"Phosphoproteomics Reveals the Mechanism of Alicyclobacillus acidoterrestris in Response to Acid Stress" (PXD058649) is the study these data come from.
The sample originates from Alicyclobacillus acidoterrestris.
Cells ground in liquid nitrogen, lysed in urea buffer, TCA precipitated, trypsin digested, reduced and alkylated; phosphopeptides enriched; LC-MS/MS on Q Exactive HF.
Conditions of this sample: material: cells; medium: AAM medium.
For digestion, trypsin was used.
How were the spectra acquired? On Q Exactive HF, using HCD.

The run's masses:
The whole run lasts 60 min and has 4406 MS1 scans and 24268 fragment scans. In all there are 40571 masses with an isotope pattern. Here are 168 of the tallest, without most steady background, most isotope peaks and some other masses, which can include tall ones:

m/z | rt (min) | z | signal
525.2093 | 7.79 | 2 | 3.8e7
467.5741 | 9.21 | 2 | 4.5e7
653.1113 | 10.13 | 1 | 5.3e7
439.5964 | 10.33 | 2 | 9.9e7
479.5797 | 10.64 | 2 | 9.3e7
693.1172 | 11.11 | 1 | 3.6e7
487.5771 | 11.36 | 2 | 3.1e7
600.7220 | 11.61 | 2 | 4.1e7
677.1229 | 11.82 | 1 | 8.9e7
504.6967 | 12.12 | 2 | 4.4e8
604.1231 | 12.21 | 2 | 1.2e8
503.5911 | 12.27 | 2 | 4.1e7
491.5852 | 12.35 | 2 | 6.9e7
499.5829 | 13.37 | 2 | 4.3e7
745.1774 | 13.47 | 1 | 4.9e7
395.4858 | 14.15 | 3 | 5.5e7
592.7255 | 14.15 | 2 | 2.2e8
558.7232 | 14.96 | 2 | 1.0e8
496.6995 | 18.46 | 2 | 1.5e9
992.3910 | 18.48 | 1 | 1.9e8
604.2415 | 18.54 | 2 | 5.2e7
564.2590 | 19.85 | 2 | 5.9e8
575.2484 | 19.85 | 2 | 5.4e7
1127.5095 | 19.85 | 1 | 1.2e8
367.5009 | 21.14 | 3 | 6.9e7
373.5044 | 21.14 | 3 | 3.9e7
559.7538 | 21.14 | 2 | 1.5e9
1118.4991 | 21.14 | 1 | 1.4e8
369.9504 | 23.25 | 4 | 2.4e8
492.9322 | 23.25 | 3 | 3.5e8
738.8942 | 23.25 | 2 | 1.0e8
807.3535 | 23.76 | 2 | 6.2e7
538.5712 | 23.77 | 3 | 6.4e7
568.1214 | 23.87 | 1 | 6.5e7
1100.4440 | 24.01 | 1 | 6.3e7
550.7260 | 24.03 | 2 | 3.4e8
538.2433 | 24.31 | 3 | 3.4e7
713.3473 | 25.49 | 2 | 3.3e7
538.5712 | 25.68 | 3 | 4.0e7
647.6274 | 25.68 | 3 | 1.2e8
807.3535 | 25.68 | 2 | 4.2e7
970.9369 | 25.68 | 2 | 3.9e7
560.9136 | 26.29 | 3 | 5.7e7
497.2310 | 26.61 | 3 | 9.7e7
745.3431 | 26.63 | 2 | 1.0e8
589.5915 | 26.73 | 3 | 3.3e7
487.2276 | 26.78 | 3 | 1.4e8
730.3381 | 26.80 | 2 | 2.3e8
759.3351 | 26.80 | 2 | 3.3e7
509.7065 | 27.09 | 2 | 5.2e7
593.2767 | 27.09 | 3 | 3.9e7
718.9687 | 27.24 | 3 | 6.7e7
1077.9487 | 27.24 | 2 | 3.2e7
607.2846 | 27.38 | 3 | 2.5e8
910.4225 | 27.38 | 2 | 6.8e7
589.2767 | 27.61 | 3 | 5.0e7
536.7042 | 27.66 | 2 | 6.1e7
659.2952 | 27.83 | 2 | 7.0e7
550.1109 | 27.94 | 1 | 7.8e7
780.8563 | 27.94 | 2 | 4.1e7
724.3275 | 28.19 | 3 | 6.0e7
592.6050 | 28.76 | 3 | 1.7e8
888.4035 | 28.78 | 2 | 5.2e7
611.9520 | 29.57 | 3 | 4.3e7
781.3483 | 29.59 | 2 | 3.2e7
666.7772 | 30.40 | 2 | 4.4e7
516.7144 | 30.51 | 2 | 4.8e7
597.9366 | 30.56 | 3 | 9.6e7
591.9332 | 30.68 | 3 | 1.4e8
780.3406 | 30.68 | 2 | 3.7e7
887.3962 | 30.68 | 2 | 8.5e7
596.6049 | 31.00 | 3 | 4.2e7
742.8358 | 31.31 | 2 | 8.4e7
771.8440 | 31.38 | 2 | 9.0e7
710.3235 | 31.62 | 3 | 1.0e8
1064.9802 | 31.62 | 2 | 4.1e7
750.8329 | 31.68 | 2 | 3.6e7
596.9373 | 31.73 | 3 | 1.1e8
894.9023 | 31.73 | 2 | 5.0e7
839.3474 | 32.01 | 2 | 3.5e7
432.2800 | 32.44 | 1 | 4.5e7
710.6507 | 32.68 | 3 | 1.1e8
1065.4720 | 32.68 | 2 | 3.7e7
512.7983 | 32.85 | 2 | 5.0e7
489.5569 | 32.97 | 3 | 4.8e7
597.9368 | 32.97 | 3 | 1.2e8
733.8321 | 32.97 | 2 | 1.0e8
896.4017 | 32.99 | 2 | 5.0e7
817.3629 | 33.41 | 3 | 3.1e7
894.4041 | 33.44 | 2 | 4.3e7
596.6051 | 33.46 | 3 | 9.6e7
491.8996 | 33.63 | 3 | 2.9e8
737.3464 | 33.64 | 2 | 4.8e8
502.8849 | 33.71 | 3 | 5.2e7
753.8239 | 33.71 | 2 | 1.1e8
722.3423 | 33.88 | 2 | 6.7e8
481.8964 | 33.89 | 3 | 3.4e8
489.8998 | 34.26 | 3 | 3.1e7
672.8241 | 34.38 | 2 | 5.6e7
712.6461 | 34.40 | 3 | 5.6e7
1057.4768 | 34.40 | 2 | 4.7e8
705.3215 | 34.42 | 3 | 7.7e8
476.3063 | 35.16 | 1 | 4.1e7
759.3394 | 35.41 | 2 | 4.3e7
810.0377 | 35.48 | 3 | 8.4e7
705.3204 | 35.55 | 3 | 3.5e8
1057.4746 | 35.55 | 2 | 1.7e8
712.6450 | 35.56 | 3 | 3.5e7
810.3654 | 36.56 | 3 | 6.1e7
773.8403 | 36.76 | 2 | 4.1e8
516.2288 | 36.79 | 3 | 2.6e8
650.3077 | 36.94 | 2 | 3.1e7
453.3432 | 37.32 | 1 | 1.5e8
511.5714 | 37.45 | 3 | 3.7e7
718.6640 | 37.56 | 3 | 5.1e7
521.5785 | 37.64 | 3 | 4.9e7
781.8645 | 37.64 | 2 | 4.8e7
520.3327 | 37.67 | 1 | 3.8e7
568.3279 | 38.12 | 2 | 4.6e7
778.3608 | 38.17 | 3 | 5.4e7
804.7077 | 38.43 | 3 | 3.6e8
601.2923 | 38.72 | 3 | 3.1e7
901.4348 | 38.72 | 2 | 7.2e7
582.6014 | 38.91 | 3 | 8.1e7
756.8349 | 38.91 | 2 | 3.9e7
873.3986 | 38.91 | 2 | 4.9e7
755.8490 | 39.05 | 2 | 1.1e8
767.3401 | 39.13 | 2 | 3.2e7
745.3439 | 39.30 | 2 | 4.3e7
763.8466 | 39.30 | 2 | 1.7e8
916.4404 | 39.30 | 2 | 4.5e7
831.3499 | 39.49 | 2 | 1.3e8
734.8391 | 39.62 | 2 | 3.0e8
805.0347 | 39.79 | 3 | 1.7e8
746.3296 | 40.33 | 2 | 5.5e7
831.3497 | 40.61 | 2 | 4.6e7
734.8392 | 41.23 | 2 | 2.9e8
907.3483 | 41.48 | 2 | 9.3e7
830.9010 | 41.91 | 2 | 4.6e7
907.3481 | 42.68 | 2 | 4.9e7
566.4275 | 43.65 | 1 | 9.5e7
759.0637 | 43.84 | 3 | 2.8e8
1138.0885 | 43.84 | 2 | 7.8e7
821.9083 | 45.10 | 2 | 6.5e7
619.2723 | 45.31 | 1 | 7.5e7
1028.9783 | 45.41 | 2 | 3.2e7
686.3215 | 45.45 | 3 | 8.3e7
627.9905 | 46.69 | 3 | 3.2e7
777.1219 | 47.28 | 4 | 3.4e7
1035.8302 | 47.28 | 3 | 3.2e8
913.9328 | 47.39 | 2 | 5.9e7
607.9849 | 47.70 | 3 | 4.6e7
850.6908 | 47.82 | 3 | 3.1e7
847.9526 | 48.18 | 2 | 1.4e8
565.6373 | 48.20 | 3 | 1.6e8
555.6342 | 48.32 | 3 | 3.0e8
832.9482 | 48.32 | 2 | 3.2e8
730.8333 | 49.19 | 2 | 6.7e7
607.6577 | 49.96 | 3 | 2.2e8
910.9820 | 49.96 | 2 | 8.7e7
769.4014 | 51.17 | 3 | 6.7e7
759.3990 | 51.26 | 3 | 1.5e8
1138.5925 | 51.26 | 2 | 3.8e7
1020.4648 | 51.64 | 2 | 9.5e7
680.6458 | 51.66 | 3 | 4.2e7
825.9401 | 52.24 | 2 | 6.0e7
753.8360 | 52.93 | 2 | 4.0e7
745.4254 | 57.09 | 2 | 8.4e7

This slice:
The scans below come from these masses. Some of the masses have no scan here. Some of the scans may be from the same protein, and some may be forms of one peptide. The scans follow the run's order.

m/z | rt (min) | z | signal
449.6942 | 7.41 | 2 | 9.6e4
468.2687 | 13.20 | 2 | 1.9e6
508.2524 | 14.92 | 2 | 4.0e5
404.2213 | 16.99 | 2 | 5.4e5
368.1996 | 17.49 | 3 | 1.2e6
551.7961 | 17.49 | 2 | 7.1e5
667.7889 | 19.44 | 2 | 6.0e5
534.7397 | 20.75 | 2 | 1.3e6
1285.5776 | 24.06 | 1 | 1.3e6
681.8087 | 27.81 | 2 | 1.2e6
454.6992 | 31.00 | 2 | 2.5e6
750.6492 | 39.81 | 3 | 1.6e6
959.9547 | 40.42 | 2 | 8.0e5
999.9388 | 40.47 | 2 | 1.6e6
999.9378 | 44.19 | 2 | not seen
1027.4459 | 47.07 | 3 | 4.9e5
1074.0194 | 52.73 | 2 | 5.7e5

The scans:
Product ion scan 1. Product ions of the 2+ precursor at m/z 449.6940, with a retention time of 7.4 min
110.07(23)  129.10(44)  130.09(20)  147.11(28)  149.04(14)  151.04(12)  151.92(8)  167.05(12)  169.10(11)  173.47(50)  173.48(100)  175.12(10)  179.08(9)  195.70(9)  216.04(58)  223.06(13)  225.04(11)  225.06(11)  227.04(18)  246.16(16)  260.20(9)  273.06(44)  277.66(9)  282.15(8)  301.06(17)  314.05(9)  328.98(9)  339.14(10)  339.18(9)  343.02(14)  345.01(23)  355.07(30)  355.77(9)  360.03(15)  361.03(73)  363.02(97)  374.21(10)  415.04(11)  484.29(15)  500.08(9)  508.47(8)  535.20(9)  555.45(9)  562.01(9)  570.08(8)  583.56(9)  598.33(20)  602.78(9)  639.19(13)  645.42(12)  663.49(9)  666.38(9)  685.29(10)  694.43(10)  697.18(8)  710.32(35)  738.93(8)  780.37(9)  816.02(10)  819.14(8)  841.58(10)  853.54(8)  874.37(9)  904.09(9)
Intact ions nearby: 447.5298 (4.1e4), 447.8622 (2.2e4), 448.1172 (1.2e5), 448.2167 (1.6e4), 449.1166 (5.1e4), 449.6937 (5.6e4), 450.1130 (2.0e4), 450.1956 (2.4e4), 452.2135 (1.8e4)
Top candidate: GY(+79.97)NSHIK (60%)
Source protein: Small ribosomal subunit protein uS12 (rpsL, T0BYK5), if the peptide is right
Labelled peaks: 110.07 Imm-H | 129.10 y(1)-H2O | 130.09 y(1)-NH3 | 147.11 y(1) | 216.04 Imm-Y(ph) | 260.20 y(2) | 273.06 a(2) | 301.06 b(2) | 484.29 y(4) | 598.33 y(5) | 639.19 b(5)

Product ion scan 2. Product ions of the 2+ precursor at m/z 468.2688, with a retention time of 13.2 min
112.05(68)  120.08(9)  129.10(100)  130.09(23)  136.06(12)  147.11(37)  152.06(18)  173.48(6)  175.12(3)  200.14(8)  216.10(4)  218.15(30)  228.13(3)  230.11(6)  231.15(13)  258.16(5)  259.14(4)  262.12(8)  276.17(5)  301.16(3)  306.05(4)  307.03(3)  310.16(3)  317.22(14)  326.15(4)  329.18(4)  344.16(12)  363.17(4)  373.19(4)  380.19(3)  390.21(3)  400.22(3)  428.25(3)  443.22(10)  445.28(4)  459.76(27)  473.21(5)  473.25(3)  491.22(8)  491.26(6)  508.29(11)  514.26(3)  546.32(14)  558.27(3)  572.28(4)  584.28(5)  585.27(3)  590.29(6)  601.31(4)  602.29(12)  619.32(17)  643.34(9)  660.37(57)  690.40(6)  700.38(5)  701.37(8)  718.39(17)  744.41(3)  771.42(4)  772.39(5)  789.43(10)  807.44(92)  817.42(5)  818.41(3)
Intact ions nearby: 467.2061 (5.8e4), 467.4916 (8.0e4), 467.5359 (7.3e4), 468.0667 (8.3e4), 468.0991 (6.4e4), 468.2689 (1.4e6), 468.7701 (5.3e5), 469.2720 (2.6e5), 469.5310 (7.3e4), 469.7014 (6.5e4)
Top candidate: KFNTQVAK (99%)
Source protein: Big-1 domain-containing protein (K1I37_02990, A0A9E6ZI39)
Labelled peaks: 120.08 Imm-F | 129.10 y(1)-H2O | 130.09 y(1)-NH3 | 147.11 y(1) | 200.14 y(2)-H2O | 216.10 internal NT | 218.15 y(2) | 228.13 internal QV | 230.11 internal TQ | 258.16 b(2)-H2O | 259.14 b(2)-NH3 | 262.12 internal FN | 276.17 b(2) | 301.16 b(5)-H2O^2 | 310.16 b(5)^2 | 317.22 y(3) | 326.15 internal NTQ-H2O | 329.18 internal TQV | 344.16 internal NTQ | 363.17 internal FNT | 373.19 b(3)-NH3 | 390.21 b(3) | 400.22 internal TQVA | 428.25 y(4)-NH3 | 443.22 internal NTQV | 445.28 y(4) | 459.76 parent-NH3^2 | 473.25 b(4)-H2O | 491.22 internal FNTQ | 491.26 b(4) | 546.32 y(5) | 601.31 b(5)-H2O | 602.29 b(5)-NH3 | 619.32 b(5) | 643.34 y(6)-NH3 | 660.37 y(6) | 700.38 b(6)-H2O | 701.37 b(6)-NH3 | 718.39 b(6) | 771.42 b(7)-H2O | 772.39 b(7)-NH3 | 789.43 b(7) | 807.44 y(7)

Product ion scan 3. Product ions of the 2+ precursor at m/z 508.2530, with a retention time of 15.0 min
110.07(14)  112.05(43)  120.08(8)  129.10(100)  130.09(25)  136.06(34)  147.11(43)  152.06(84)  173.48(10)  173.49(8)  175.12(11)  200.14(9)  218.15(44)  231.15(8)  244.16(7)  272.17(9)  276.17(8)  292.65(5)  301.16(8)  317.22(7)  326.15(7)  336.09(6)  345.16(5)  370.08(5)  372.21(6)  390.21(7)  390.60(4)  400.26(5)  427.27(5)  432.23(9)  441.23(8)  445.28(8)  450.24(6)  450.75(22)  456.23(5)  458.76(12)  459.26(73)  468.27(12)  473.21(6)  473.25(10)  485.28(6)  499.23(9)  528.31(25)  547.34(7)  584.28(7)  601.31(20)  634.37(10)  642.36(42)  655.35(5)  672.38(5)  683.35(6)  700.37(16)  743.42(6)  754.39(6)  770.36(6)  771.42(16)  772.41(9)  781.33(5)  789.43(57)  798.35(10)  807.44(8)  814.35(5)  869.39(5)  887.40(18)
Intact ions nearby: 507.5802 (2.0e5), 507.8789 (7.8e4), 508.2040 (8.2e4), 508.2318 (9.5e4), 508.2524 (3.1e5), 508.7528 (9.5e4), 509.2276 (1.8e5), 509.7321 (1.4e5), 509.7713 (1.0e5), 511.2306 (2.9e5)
Compared with scan 2, this peptide measures about 79.97 Da heavier. The peaks in common include that scan's b(2), b(3), y(1), y(2), y(3) and y(4). Moved by the same mass: that scan's b(6) to 798.35, b(7) to 869.39, y(7) to 887.40.
Top candidate: KFNT(+79.97)QVAK (99%)
Source protein: Big-1 domain-containing protein (K1I37_02990, A0A9E6ZI39)
Labelled peaks: 120.08 Imm-F | 129.10 y(1)-H2O | 130.09 y(1)-NH3 | 147.11 y(1) | 200.14 y(2)-H2O | 218.15 y(2) | 276.17 b(2) | 301.16 b(5)-H3PO4^2 | 317.22 y(3) | 390.21 b(3) | 427.27 y(4)-H2O | 445.28 y(4) | 459.26 parent-H3PO4^2 | 473.25 b(4)-H3PO4 | 528.31 y(5)-H3PO4 | 601.31 b(5)-H3PO4 | 642.36 y(6)-H3PO4 | 700.37 b(6)-H3PO4 | 770.36 a(6) | 771.42 b(7)-H3PO4 | 781.33 b(6)-NH3 | 789.43 y(7)-H3PO4 | 798.35 b(6) | 869.39 b(7) | 887.40 y(7)

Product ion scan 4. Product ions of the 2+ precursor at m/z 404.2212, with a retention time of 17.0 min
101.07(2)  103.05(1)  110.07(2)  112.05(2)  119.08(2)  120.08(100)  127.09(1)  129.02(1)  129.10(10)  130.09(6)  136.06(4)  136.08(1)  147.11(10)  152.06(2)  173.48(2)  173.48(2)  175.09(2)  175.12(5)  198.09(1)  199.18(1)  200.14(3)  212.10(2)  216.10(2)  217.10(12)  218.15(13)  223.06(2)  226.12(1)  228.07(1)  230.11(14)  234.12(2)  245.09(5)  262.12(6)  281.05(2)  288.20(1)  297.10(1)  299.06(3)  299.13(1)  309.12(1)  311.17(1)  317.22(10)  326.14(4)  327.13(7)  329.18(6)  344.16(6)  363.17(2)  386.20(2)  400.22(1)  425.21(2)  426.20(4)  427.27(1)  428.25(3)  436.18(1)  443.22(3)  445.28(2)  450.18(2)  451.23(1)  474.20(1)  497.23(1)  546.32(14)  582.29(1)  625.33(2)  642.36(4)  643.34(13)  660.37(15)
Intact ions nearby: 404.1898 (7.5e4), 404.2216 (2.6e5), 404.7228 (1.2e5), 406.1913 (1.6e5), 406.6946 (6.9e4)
Compared with scan 2, this peptide measures about 128.10 Da lighter. The peaks in common include that scan's y(1), y(2), y(3), y(4), y(5) and y(6). Moved by the same mass: that scan's b(3) to 262.12 (b(2) here), b(4) to 363.17 (b(3) here).
Top candidate: FNTQVAK (99%)
Source protein: Big-1 domain-containing protein (K1I37_02990, A0A9E6ZI39)
Labelled peaks: 101.07 Imm-Q | 120.08 Imm-F | 129.10 y(1)-H2O | 130.09 y(1)-NH3 | 147.11 y(1) | 198.09 internal NT-H2O | 200.14 y(2)-H2O | 212.10 internal TQ-H2O | 216.10 internal NT | 218.15 y(2) | 230.11 internal TQ | 234.12 a(2) | 245.09 b(2)-NH3 | 262.12 b(2) | 311.17 internal TQV-H2O | 317.22 y(3) | 326.14 internal NTQ-H2O | 329.18 internal TQV | 344.16 internal NTQ | 363.17 b(3) | 400.22 internal TQVA | 427.27 y(4)-H2O | 428.25 y(4)-NH3 | 443.22 internal NTQV | 445.28 y(4) | 474.20 b(4)-NH3 | 546.32 y(5) | 642.36 y(6)-H2O | 643.34 y(6)-NH3 | 660.37 y(6)

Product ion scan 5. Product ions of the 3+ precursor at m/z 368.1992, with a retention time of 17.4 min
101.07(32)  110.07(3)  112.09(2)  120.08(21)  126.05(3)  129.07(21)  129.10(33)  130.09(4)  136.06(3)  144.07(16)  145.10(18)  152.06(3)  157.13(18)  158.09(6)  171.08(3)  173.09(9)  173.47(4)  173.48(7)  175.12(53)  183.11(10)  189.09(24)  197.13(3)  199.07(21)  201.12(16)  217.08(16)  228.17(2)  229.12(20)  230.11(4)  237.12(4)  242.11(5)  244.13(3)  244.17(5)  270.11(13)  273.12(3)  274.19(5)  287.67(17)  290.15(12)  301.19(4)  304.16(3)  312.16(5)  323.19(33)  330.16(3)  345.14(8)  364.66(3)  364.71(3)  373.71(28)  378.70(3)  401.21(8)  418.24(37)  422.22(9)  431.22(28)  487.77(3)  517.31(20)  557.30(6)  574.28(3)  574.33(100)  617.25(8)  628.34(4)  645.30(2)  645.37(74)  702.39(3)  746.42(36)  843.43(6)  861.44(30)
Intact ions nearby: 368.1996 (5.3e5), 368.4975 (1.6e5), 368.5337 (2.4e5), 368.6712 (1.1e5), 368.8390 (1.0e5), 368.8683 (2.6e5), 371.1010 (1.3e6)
Top candidate: GALDTAGVKDR (99%)
Source protein: Small ribosomal subunit protein uS12 (rpsL, T0BYK5)
Labelled peaks: 101.07 a(2) | 112.09 Imm-R-NH3 | 129.07 b(2) | 145.10 internal TA-CO | 158.09 y(1)-NH3 | 173.09 internal TA | 175.12 y(1) | 189.09 internal DT-CO | 199.07 internal DT-H2O | 201.12 internal LD-CO | 217.08 internal DT | 228.17 internal VK | 229.12 internal LD | 230.11 internal TAG | 244.13 internal KD | 273.12 y(2)-NH3 | 287.67 y(5)^2 | 290.15 y(2) | 312.16 internal LDT-H2O | 323.19 y(6)^2 | 330.16 internal LDT | 345.14 internal DTAG | 364.71 y(7)-H2O^2 | 373.71 y(7)^2 | 401.21 y(3)-NH3 | 418.24 y(3) | 422.22 y(8)-H2O^2 | 431.22 y(8)^2 | 487.77 y(9)^2 | 517.31 y(4) | 557.30 y(5)-NH3 | 574.33 y(5) | 628.34 y(6)-NH3 | 645.37 y(6) | 746.42 y(7) | 843.43 y(8)-H2O | 861.44 y(8)

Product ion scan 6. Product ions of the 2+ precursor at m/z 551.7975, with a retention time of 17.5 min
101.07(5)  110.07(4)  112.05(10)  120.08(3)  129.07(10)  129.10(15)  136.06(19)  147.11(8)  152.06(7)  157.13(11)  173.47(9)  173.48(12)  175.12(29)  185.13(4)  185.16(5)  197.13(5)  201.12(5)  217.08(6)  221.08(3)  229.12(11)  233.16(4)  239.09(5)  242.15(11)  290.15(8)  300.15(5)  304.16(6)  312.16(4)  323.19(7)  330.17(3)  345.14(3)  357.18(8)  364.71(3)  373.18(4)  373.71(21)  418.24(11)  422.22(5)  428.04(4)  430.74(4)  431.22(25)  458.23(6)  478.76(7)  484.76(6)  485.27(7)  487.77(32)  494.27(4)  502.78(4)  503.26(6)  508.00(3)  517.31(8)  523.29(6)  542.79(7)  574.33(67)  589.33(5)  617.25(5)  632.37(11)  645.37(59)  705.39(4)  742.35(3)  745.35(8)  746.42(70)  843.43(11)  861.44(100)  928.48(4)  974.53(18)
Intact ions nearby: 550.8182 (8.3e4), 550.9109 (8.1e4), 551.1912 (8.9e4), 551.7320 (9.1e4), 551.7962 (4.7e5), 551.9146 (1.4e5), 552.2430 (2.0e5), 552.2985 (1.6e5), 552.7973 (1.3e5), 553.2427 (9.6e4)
The same neutral mass as scan 5, at another charge and at about the same time. Recurring here: that scan's y(5), y(6), y(6)^2, y(7), y(7)^2, y(8), y(8)^2 and y(9)^2.
Top candidate: GALDTAGVKDR (99%)
Source protein: Small ribosomal subunit protein uS12 (rpsL, T0BYK5)
Labelled peaks: 101.07 a(2) | 129.07 b(2) | 157.13 internal AL-CO | 175.12 y(1) | 185.13 internal AL | 201.12 internal LD-CO | 217.08 internal DT | 229.12 internal LD | 242.15 b(3) | 290.15 y(2) | 300.15 internal ALD | 312.16 internal LDT-H2O | 323.19 y(6)^2 | 330.17 internal LDT | 345.14 internal DTAG | 357.18 b(4) | 364.71 y(7)-H2O^2 | 373.71 y(7)^2 | 418.24 y(3) | 422.22 y(8)-H2O^2 | 431.22 y(8)^2 | 458.23 b(5) | 478.76 y(9)-H2O^2 | 487.77 y(9)^2 | 517.31 y(4) | 523.29 y(10)^2 | 542.79 parent-H2O^2 | 574.33 y(5) | 645.37 y(6) | 746.42 y(7) | 843.43 y(8)-H2O | 861.44 y(8) | 928.48 b(10) | 974.53 y(9)

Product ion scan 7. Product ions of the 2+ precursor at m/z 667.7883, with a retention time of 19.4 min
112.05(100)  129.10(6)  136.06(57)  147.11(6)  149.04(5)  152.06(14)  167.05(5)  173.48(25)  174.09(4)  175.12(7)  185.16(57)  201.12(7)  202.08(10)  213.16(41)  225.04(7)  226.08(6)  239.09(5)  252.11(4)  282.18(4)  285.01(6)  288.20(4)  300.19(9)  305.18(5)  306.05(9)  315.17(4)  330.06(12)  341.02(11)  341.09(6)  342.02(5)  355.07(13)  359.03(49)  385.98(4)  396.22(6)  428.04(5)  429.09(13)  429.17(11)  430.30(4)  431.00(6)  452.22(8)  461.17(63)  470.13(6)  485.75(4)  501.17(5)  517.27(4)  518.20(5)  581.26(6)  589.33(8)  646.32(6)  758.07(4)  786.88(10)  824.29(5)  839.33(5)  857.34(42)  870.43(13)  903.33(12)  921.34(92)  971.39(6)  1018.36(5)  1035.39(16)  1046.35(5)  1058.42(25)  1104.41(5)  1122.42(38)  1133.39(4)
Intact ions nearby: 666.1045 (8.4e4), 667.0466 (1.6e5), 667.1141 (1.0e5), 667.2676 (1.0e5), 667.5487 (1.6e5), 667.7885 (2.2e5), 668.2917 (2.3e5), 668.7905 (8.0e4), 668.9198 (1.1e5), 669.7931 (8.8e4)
Top candidate: VLSNPY(+79.97)EM(+15.99)TGK (99%)
Source protein: Big-1 domain-containing protein (K1I37_02990, A0A9E6ZI39)
Labelled peaks: 129.10 y(1)-H2O | 147.11 y(1) | 174.09 internal SN-CO | 185.16 a(2) | 201.12 internal LS | 202.08 internal SN | 213.16 b(2) | 282.18 b(3)-H2O | 300.19 b(3) | 305.18 y(3) | 315.17 internal LSN | 341.09 internal PY(+79.97) | 396.22 b(4)-H2O | 429.17 y(7)-CH4SO^2 | 452.22 y(4) | 461.17 y(7)^2 | 470.13 internal PY(+79.97)E | 518.20 y(8)^2 | 581.26 y(5) | 824.29 y(6) | 857.34 y(7)-CH4SO | 903.33 y(7)-H2O | 921.34 y(7) | 971.39 y(8)-CH4SO | 1018.36 y(8)-NH3 | 1035.39 y(8) | 1058.42 y(9)-CH4SO | 1104.41 y(9)-H2O | 1122.42 y(9)

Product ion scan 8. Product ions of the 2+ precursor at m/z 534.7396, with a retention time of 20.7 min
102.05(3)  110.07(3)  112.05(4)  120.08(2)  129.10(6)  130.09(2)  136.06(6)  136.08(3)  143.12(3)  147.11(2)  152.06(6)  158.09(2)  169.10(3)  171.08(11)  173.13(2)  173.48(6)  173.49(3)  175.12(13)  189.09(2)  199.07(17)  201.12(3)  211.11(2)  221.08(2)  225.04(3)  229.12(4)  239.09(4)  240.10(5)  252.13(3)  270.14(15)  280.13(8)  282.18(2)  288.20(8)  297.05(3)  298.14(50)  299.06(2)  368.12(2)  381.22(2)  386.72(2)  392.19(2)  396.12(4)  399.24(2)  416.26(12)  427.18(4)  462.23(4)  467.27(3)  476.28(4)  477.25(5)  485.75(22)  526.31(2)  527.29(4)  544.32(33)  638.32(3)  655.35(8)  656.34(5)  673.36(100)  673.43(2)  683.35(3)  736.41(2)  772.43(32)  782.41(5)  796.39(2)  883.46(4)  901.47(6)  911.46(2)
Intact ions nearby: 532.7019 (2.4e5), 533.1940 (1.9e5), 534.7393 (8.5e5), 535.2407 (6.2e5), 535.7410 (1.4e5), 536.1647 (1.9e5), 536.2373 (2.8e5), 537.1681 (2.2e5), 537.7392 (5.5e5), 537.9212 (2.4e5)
Top candidate: S(+79.97)EVEQQLR (99%)
Source protein: Probable chemoreceptor glutamine deamidase CheD (cheD, T0BQE2)
Labelled peaks: 102.05 Imm-E | 158.09 y(1)-NH3 | 175.12 y(1) | 199.07 b(2)-H3PO4 | 201.12 internal EV-CO | 211.11 internal EV-H2O | 229.12 internal EV | 288.20 y(2) | 297.05 b(2) | 298.14 b(3)-H3PO4 | 368.12 a(3) | 386.72 y(6)^2 | 396.12 b(3) | 399.24 y(3)-NH3 | 416.26 y(3) | 427.18 b(4)-H3PO4 | 485.75 parent-H3PO4^2 | 526.31 y(4)-H2O | 527.29 y(4)-NH3 | 544.32 y(4) | 655.35 y(5)-H2O | 673.36 y(5) | 772.43 y(6) | 796.39 b(7)-H3PO4 | 883.46 y(7)-H2O | 901.47 y(7)

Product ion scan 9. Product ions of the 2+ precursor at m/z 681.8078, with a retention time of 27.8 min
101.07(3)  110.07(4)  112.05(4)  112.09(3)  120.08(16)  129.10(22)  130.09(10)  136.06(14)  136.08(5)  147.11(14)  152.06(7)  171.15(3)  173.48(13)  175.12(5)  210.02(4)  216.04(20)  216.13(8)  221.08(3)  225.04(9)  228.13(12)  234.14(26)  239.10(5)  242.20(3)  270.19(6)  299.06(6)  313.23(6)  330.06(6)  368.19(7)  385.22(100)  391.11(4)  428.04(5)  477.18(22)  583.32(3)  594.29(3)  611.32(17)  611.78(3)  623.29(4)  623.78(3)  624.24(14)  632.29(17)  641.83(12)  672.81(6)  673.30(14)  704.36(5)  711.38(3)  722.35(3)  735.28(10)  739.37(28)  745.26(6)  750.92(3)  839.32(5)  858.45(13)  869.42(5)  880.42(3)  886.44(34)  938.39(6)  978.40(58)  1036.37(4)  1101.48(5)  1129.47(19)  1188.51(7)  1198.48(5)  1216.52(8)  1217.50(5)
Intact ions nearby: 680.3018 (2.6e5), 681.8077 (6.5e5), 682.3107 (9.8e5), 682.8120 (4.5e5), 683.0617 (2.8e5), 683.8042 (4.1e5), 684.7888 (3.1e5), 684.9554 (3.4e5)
Top candidate: RIDPEQFY(+79.97)SK (99%)
Source protein: Dihydroorotase (pyrC, T0CGD1)
Labelled peaks: 101.07 Imm-Q | 112.09 Imm-R-NH3 | 120.08 Imm-F | 129.10 y(1)-H2O | 130.09 y(1)-NH3 | 136.08 Imm-Y | 147.11 y(1) | 216.04 Imm-Y(ph) | 216.13 y(2)-H2O | 234.14 y(2) | 242.20 a(2) | 270.19 b(2) | 368.19 b(3)-NH3 | 385.22 b(3) | 391.11 internal FY(+79.97) | 477.18 y(3) | 594.29 b(5)-NH3 | 624.24 y(4) | 672.81 parent-H2O^2 | 673.30 parent-NH3^2 | 711.38 a(6) | 722.35 b(6)-NH3 | 735.28 y(5)-NH3 | 739.37 b(6) | 745.26 internal PEQFY(+79.97) | 858.45 a(7) | 869.42 b(7)-NH3 | 886.44 b(7) | 978.40 y(7) | 1101.48 a(8) | 1129.47 b(8) | 1188.51 y(9)-H2O | 1198.48 b(9)-H2O

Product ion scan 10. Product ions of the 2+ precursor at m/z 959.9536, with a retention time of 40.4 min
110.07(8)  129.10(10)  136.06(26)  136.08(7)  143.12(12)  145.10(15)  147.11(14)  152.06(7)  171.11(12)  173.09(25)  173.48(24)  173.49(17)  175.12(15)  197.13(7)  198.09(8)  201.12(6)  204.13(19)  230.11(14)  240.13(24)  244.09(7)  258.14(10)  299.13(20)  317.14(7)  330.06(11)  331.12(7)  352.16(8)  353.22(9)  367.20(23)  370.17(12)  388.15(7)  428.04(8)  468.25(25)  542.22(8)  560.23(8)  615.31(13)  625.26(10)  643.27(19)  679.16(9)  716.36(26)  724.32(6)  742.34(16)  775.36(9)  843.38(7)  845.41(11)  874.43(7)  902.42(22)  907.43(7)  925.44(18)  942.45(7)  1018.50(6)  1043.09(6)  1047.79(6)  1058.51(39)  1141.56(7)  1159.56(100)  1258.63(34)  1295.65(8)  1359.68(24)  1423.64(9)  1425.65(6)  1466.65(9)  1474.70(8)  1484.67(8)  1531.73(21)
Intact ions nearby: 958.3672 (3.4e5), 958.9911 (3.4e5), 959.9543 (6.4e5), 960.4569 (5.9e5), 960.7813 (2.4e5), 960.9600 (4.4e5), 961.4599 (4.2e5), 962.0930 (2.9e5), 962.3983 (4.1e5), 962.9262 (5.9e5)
Top candidate: TAGSAGDTVTVGGETFTYGK (99%)
Source protein: Big-1 domain-containing protein (K1I37_02990, A0A9E6ZI39)
Labelled peaks: 129.10 y(1)-H2O | 136.08 Imm-Y | 145.10 a(2) | 147.11 y(1) | 173.09 b(2) | 201.12 internal TV | 204.13 y(2) | 230.11 b(3) | 240.13 internal TVG-H2O | 244.09 internal AGD | 258.14 internal TVG | 299.13 b(4)-H2O | 317.14 b(4) | 331.12 internal SAGD | 367.20 y(3) | 370.17 b(5)-H2O | 468.25 y(4) | 542.22 b(7)-H2O | 560.23 b(7) | 615.31 y(5) | 643.27 b(8)-H2O | 716.36 y(6) | 742.34 b(9)-H2O | 843.38 b(10)-H2O | 845.41 y(7) | 902.42 y(8) | 942.45 b(11)-H2O | 1058.51 y(10) | 1141.56 y(11)-H2O | 1159.56 y(11) | 1258.63 y(12) | 1359.68 y(13) | 1474.70 y(14) | 1531.73 y(15)

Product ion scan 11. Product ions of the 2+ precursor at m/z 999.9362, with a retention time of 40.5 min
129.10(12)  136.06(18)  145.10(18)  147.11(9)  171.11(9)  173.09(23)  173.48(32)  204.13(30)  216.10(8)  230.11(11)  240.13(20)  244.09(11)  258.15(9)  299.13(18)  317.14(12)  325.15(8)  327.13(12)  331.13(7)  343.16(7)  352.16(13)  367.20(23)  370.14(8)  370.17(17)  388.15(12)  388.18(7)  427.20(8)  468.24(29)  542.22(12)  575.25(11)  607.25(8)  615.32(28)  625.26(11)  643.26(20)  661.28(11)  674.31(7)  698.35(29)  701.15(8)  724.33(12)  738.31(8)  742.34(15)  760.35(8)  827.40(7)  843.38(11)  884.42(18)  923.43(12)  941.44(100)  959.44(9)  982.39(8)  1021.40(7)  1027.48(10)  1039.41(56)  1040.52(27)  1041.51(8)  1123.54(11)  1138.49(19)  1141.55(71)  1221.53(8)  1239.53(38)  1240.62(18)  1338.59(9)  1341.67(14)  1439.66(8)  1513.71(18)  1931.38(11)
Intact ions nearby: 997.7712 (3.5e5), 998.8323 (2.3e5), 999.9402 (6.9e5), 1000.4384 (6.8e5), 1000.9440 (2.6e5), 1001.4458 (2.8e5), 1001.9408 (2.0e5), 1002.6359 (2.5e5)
Compared with scan 10, the neutral mass is about 79.97 Da heavier. Shared peaks include scan 10's b(2), b(3), b(4), y(1), y(2), y(3), y(4) and y(5). Shifted by that mass: that scan's y(8) to 982.39, y(10) to 1138.49, y(11) to 1239.53, y(12) to 1338.59, y(13) to 1439.66.
Top candidate: TAGSAGDTVTVGGET(+79.97)FTYGK (99%)
Source protein: Big-1 domain-containing protein (K1I37_02990, A0A9E6ZI39)
Labelled peaks: 129.10 y(1)-H2O | 145.10 a(2) | 147.11 y(1) | 173.09 b(2) | 204.13 y(2) | 216.10 internal AGS | 230.11 b(3) | 240.13 internal TVG-H2O | 244.09 internal AGD | 258.15 internal TVG | 299.13 b(4)-H2O | 317.14 b(4) | 331.13 internal SAGD | 343.16 internal VGGE | 367.20 y(3) | 370.17 b(5)-H2O | 388.18 b(5) | 427.20 b(6)-H2O | 468.24 y(4) | 542.22 b(7)-H2O | 615.32 y(5) | 643.26 b(8)-H2O | 661.28 b(8) | 698.35 y(6)-H3PO4 | 742.34 b(9)-H2O | 760.35 b(9) | 827.40 y(7)-H3PO4 | 843.38 b(10)-H2O | 884.42 y(8)-H3PO4 | 941.44 y(9)-H3PO4 | 982.39 y(8) | 1021.40 y(9)-H2O | 1039.41 y(9) | 1138.49 y(10) | 1141.55 y(11)-H3PO4 | 1221.53 y(11)-H2O | 1239.53 y(11) | 1240.62 y(12)-H3PO4 | 1338.59 y(12) | 1341.67 y(13)-H3PO4 | 1439.66 y(13) | 1513.71 y(15)-H3PO4

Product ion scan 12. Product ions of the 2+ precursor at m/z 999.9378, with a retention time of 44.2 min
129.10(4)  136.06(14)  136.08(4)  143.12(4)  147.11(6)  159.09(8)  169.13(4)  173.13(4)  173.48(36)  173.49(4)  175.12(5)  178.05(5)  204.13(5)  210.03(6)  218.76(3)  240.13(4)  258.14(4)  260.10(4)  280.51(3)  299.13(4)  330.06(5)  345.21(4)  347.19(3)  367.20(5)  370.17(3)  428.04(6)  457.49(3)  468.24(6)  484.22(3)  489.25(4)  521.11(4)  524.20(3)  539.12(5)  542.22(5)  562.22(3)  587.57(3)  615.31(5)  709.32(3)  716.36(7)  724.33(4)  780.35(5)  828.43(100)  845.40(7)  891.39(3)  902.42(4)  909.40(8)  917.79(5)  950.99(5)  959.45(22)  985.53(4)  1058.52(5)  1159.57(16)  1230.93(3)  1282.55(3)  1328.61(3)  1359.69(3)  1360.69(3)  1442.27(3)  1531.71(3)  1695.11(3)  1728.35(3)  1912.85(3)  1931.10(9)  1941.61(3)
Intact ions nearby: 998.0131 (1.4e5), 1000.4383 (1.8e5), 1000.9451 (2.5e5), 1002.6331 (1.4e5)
The same precursor as scan 11, but 4 min later. A modification may sit on another residue here, which would move the fragments between the two sites. Shared peaks include that scan's y(1), y(2), y(3), y(4) and y(5).
Top candidate: TAGS(+79.97)AGDTVTVGGETFTYGK (75%) / T(+79.97)AGSAGDTVTVGGETFTYGK (25%)
Too few site-determining ions to place the modification firmly.
Source protein: Big-1 domain-containing protein (K1I37_02990, A0A9E6ZI39)
Labelled peaks (first sequence): 129.10 y(1)-H2O | 136.08 Imm-Y | 147.11 y(1) | 204.13 y(2) | 240.13 internal TVG-H2O | 258.14 internal TVG | 299.13 b(4)-H3PO4 | 367.20 y(3) | 370.17 b(5)-H3PO4 | 468.24 y(4) | 542.22 b(7)-H3PO4 | 615.31 y(5) | 716.36 y(6) | 845.40 y(7) | 902.42 y(8) | 959.45 y(9) | 1058.52 y(10) | 1159.57 y(11) | 1359.69 y(13) | 1360.69 y(13) iso1

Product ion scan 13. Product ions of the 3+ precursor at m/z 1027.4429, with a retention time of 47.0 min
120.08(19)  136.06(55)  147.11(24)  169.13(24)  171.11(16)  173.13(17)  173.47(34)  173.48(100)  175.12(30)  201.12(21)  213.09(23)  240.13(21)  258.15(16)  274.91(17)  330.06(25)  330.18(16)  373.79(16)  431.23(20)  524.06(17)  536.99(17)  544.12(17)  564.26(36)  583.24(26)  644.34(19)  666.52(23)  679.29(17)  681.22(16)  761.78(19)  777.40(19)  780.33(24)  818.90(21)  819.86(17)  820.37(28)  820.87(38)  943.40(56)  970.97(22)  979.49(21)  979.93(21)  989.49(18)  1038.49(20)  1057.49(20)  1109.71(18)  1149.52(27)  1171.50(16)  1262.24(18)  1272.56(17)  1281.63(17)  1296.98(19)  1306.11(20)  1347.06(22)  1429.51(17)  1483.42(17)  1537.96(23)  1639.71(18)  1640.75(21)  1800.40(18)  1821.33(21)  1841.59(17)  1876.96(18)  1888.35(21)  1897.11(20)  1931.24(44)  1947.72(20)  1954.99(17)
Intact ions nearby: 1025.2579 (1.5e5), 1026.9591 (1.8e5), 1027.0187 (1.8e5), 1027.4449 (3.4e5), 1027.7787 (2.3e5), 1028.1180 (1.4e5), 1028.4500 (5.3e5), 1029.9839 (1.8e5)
Top candidate: VTFTVEDANGNPVPDT(+79.97)ATDIYTDGSASDK (80%) / VTFT(+79.97)VEDANGNPVPDTATDIYTDGSASDK (5%)
Too few site-determining ions to place the modification firmly.
Source protein: Big-1 domain-containing protein (K1I37_02990, A0A9E6ZI39)
Labelled peaks (first sequence): 120.08 Imm-F | 147.11 y(1) | 173.13 a(2) | 201.12 b(2) | 330.18 b(3)-H2O | 431.23 b(4)-H2O | 564.26 y(6) | 679.29 y(7) | 780.33 y(8) | 819.86 y(16)-H3PO4^2 | 820.37 y(16)-H3PO4^2 iso1 | 820.87 y(16)-H3PO4^2 iso2 | 943.40 y(9) | 1038.49 y(10)-H2O | 1171.50 y(11) | 1272.56 y(12)

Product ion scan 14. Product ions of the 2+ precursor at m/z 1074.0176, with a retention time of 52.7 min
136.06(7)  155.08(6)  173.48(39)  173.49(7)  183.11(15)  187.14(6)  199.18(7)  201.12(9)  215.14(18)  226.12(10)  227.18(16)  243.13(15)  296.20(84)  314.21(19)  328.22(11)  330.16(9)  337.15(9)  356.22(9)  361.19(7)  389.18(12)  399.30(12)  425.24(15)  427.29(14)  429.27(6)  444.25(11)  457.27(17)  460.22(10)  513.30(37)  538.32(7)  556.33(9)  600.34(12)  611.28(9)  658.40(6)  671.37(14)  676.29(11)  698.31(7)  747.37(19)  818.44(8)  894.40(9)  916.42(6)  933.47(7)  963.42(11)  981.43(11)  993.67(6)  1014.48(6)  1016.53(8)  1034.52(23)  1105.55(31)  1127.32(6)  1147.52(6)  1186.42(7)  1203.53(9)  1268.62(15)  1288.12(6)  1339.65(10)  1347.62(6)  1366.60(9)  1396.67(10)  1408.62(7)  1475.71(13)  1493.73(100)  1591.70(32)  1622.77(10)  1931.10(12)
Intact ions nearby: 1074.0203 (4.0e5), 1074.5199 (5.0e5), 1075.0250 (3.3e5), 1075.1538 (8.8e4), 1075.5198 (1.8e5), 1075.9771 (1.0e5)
Top candidate: VTLLEPGAYATDFASPSS(+79.97)LK (50%) / VTLLEPGAYATDFASPS(+79.97)SLK (50%)
Too few site-determining ions to place the modification firmly.
Source protein: SDR family NAD(P)-dependent oxidoreductase (K1I37_21400, T0CJZ4)
Labelled peaks (first sequence): 155.08 internal PG | 183.11 b(2)-H2O | 187.14 internal TL-CO | 199.18 internal LL-CO | 201.12 b(2) | 215.14 internal TL | 226.12 internal PGA | 227.18 internal LL | 243.13 internal LE | 296.20 b(3)-H2O | 314.21 b(3) | 328.22 internal TLL | 356.22 internal LLE | 389.18 internal PGAY | 399.30 a(4) | 427.29 b(4) | 457.27 internal TLLE | 460.22 internal PGAYA | 513.30 y(5)-H3PO4 | 538.32 b(5)-H2O | 556.33 b(5) | 600.34 y(6)-H3PO4 | 611.28 y(5) | 671.37 y(7)-H3PO4 | 698.31 y(6) | 747.37 y(15)-H3PO4^2 | 818.44 y(8)-H3PO4 | 916.42 y(8) | 933.47 y(9)-H3PO4 | 1034.52 y(10)-H3PO4 | 1105.55 y(11)-H3PO4 | 1203.53 y(11) | 1268.62 y(12)-H3PO4 | 1339.65 y(13)-H3PO4 | 1366.60 y(12) | 1396.67 y(14)-H3PO4 | 1493.73 y(15)-H3PO4 | 1591.70 y(15) | 1622.77 y(16)-H3PO4

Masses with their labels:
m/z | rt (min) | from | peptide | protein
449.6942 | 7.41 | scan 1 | GY(+79.97)NSHIK (uncertain) | rpsL, if the peptide is right
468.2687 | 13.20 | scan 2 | KFNTQVAK | Big-1 domain-containing protein (A0A9E6ZI39)
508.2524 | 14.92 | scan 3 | KFNT(+79.97)QVAK | Big-1 domain-containing protein (A0A9E6ZI39)
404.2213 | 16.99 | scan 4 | FNTQVAK | Big-1 domain-containing protein (A0A9E6ZI39)
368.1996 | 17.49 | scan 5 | GALDTAGVKDR | rpsL
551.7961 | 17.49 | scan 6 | GALDTAGVKDR | rpsL
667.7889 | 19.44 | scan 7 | VLSNPY(+79.97)EM(+15.99)TGK | Big-1 domain-containing protein (A0A9E6ZI39)
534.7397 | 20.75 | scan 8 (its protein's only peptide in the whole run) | S(+79.97)EVEQQLR | cheD (rests on one peptide)
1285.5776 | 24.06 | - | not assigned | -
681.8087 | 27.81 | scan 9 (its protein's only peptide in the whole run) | RIDPEQFY(+79.97)SK | pyrC (rests on one peptide)
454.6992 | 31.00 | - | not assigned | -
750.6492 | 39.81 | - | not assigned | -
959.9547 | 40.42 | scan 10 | TAGSAGDTVTVGGETFTYGK | Big-1 domain-containing protein (A0A9E6ZI39)
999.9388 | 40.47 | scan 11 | TAGSAGDTVTVGGET(+79.97)FTYGK | Big-1 domain-containing protein (A0A9E6ZI39)
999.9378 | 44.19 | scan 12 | TAGS(+79.97)AGDTVTVGGETFTYGK (site uncertain) | Big-1 domain-containing protein (A0A9E6ZI39)
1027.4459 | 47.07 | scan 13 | VTFTVEDANGNPVPDT(+79.97)ATDIYTDGSASDK (site uncertain) | Big-1 domain-containing protein (A0A9E6ZI39)
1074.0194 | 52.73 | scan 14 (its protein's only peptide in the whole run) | VTLLEPGAYATDFASPSS(+79.97)LK (site uncertain) | SDR family NAD(P)-dependent oxidoreductase (T0CJZ4) (rests on one peptide)

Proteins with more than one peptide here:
- Scans 2, 3, 4, 7, 10, 11, 12 and 13: 5 peptides of Big-1 domain-containing protein (K1I37_02990, A0A9E6ZI39). These scans cover residues 46-56, 120-127, 755-783 and 970-989 of its 1149 residues.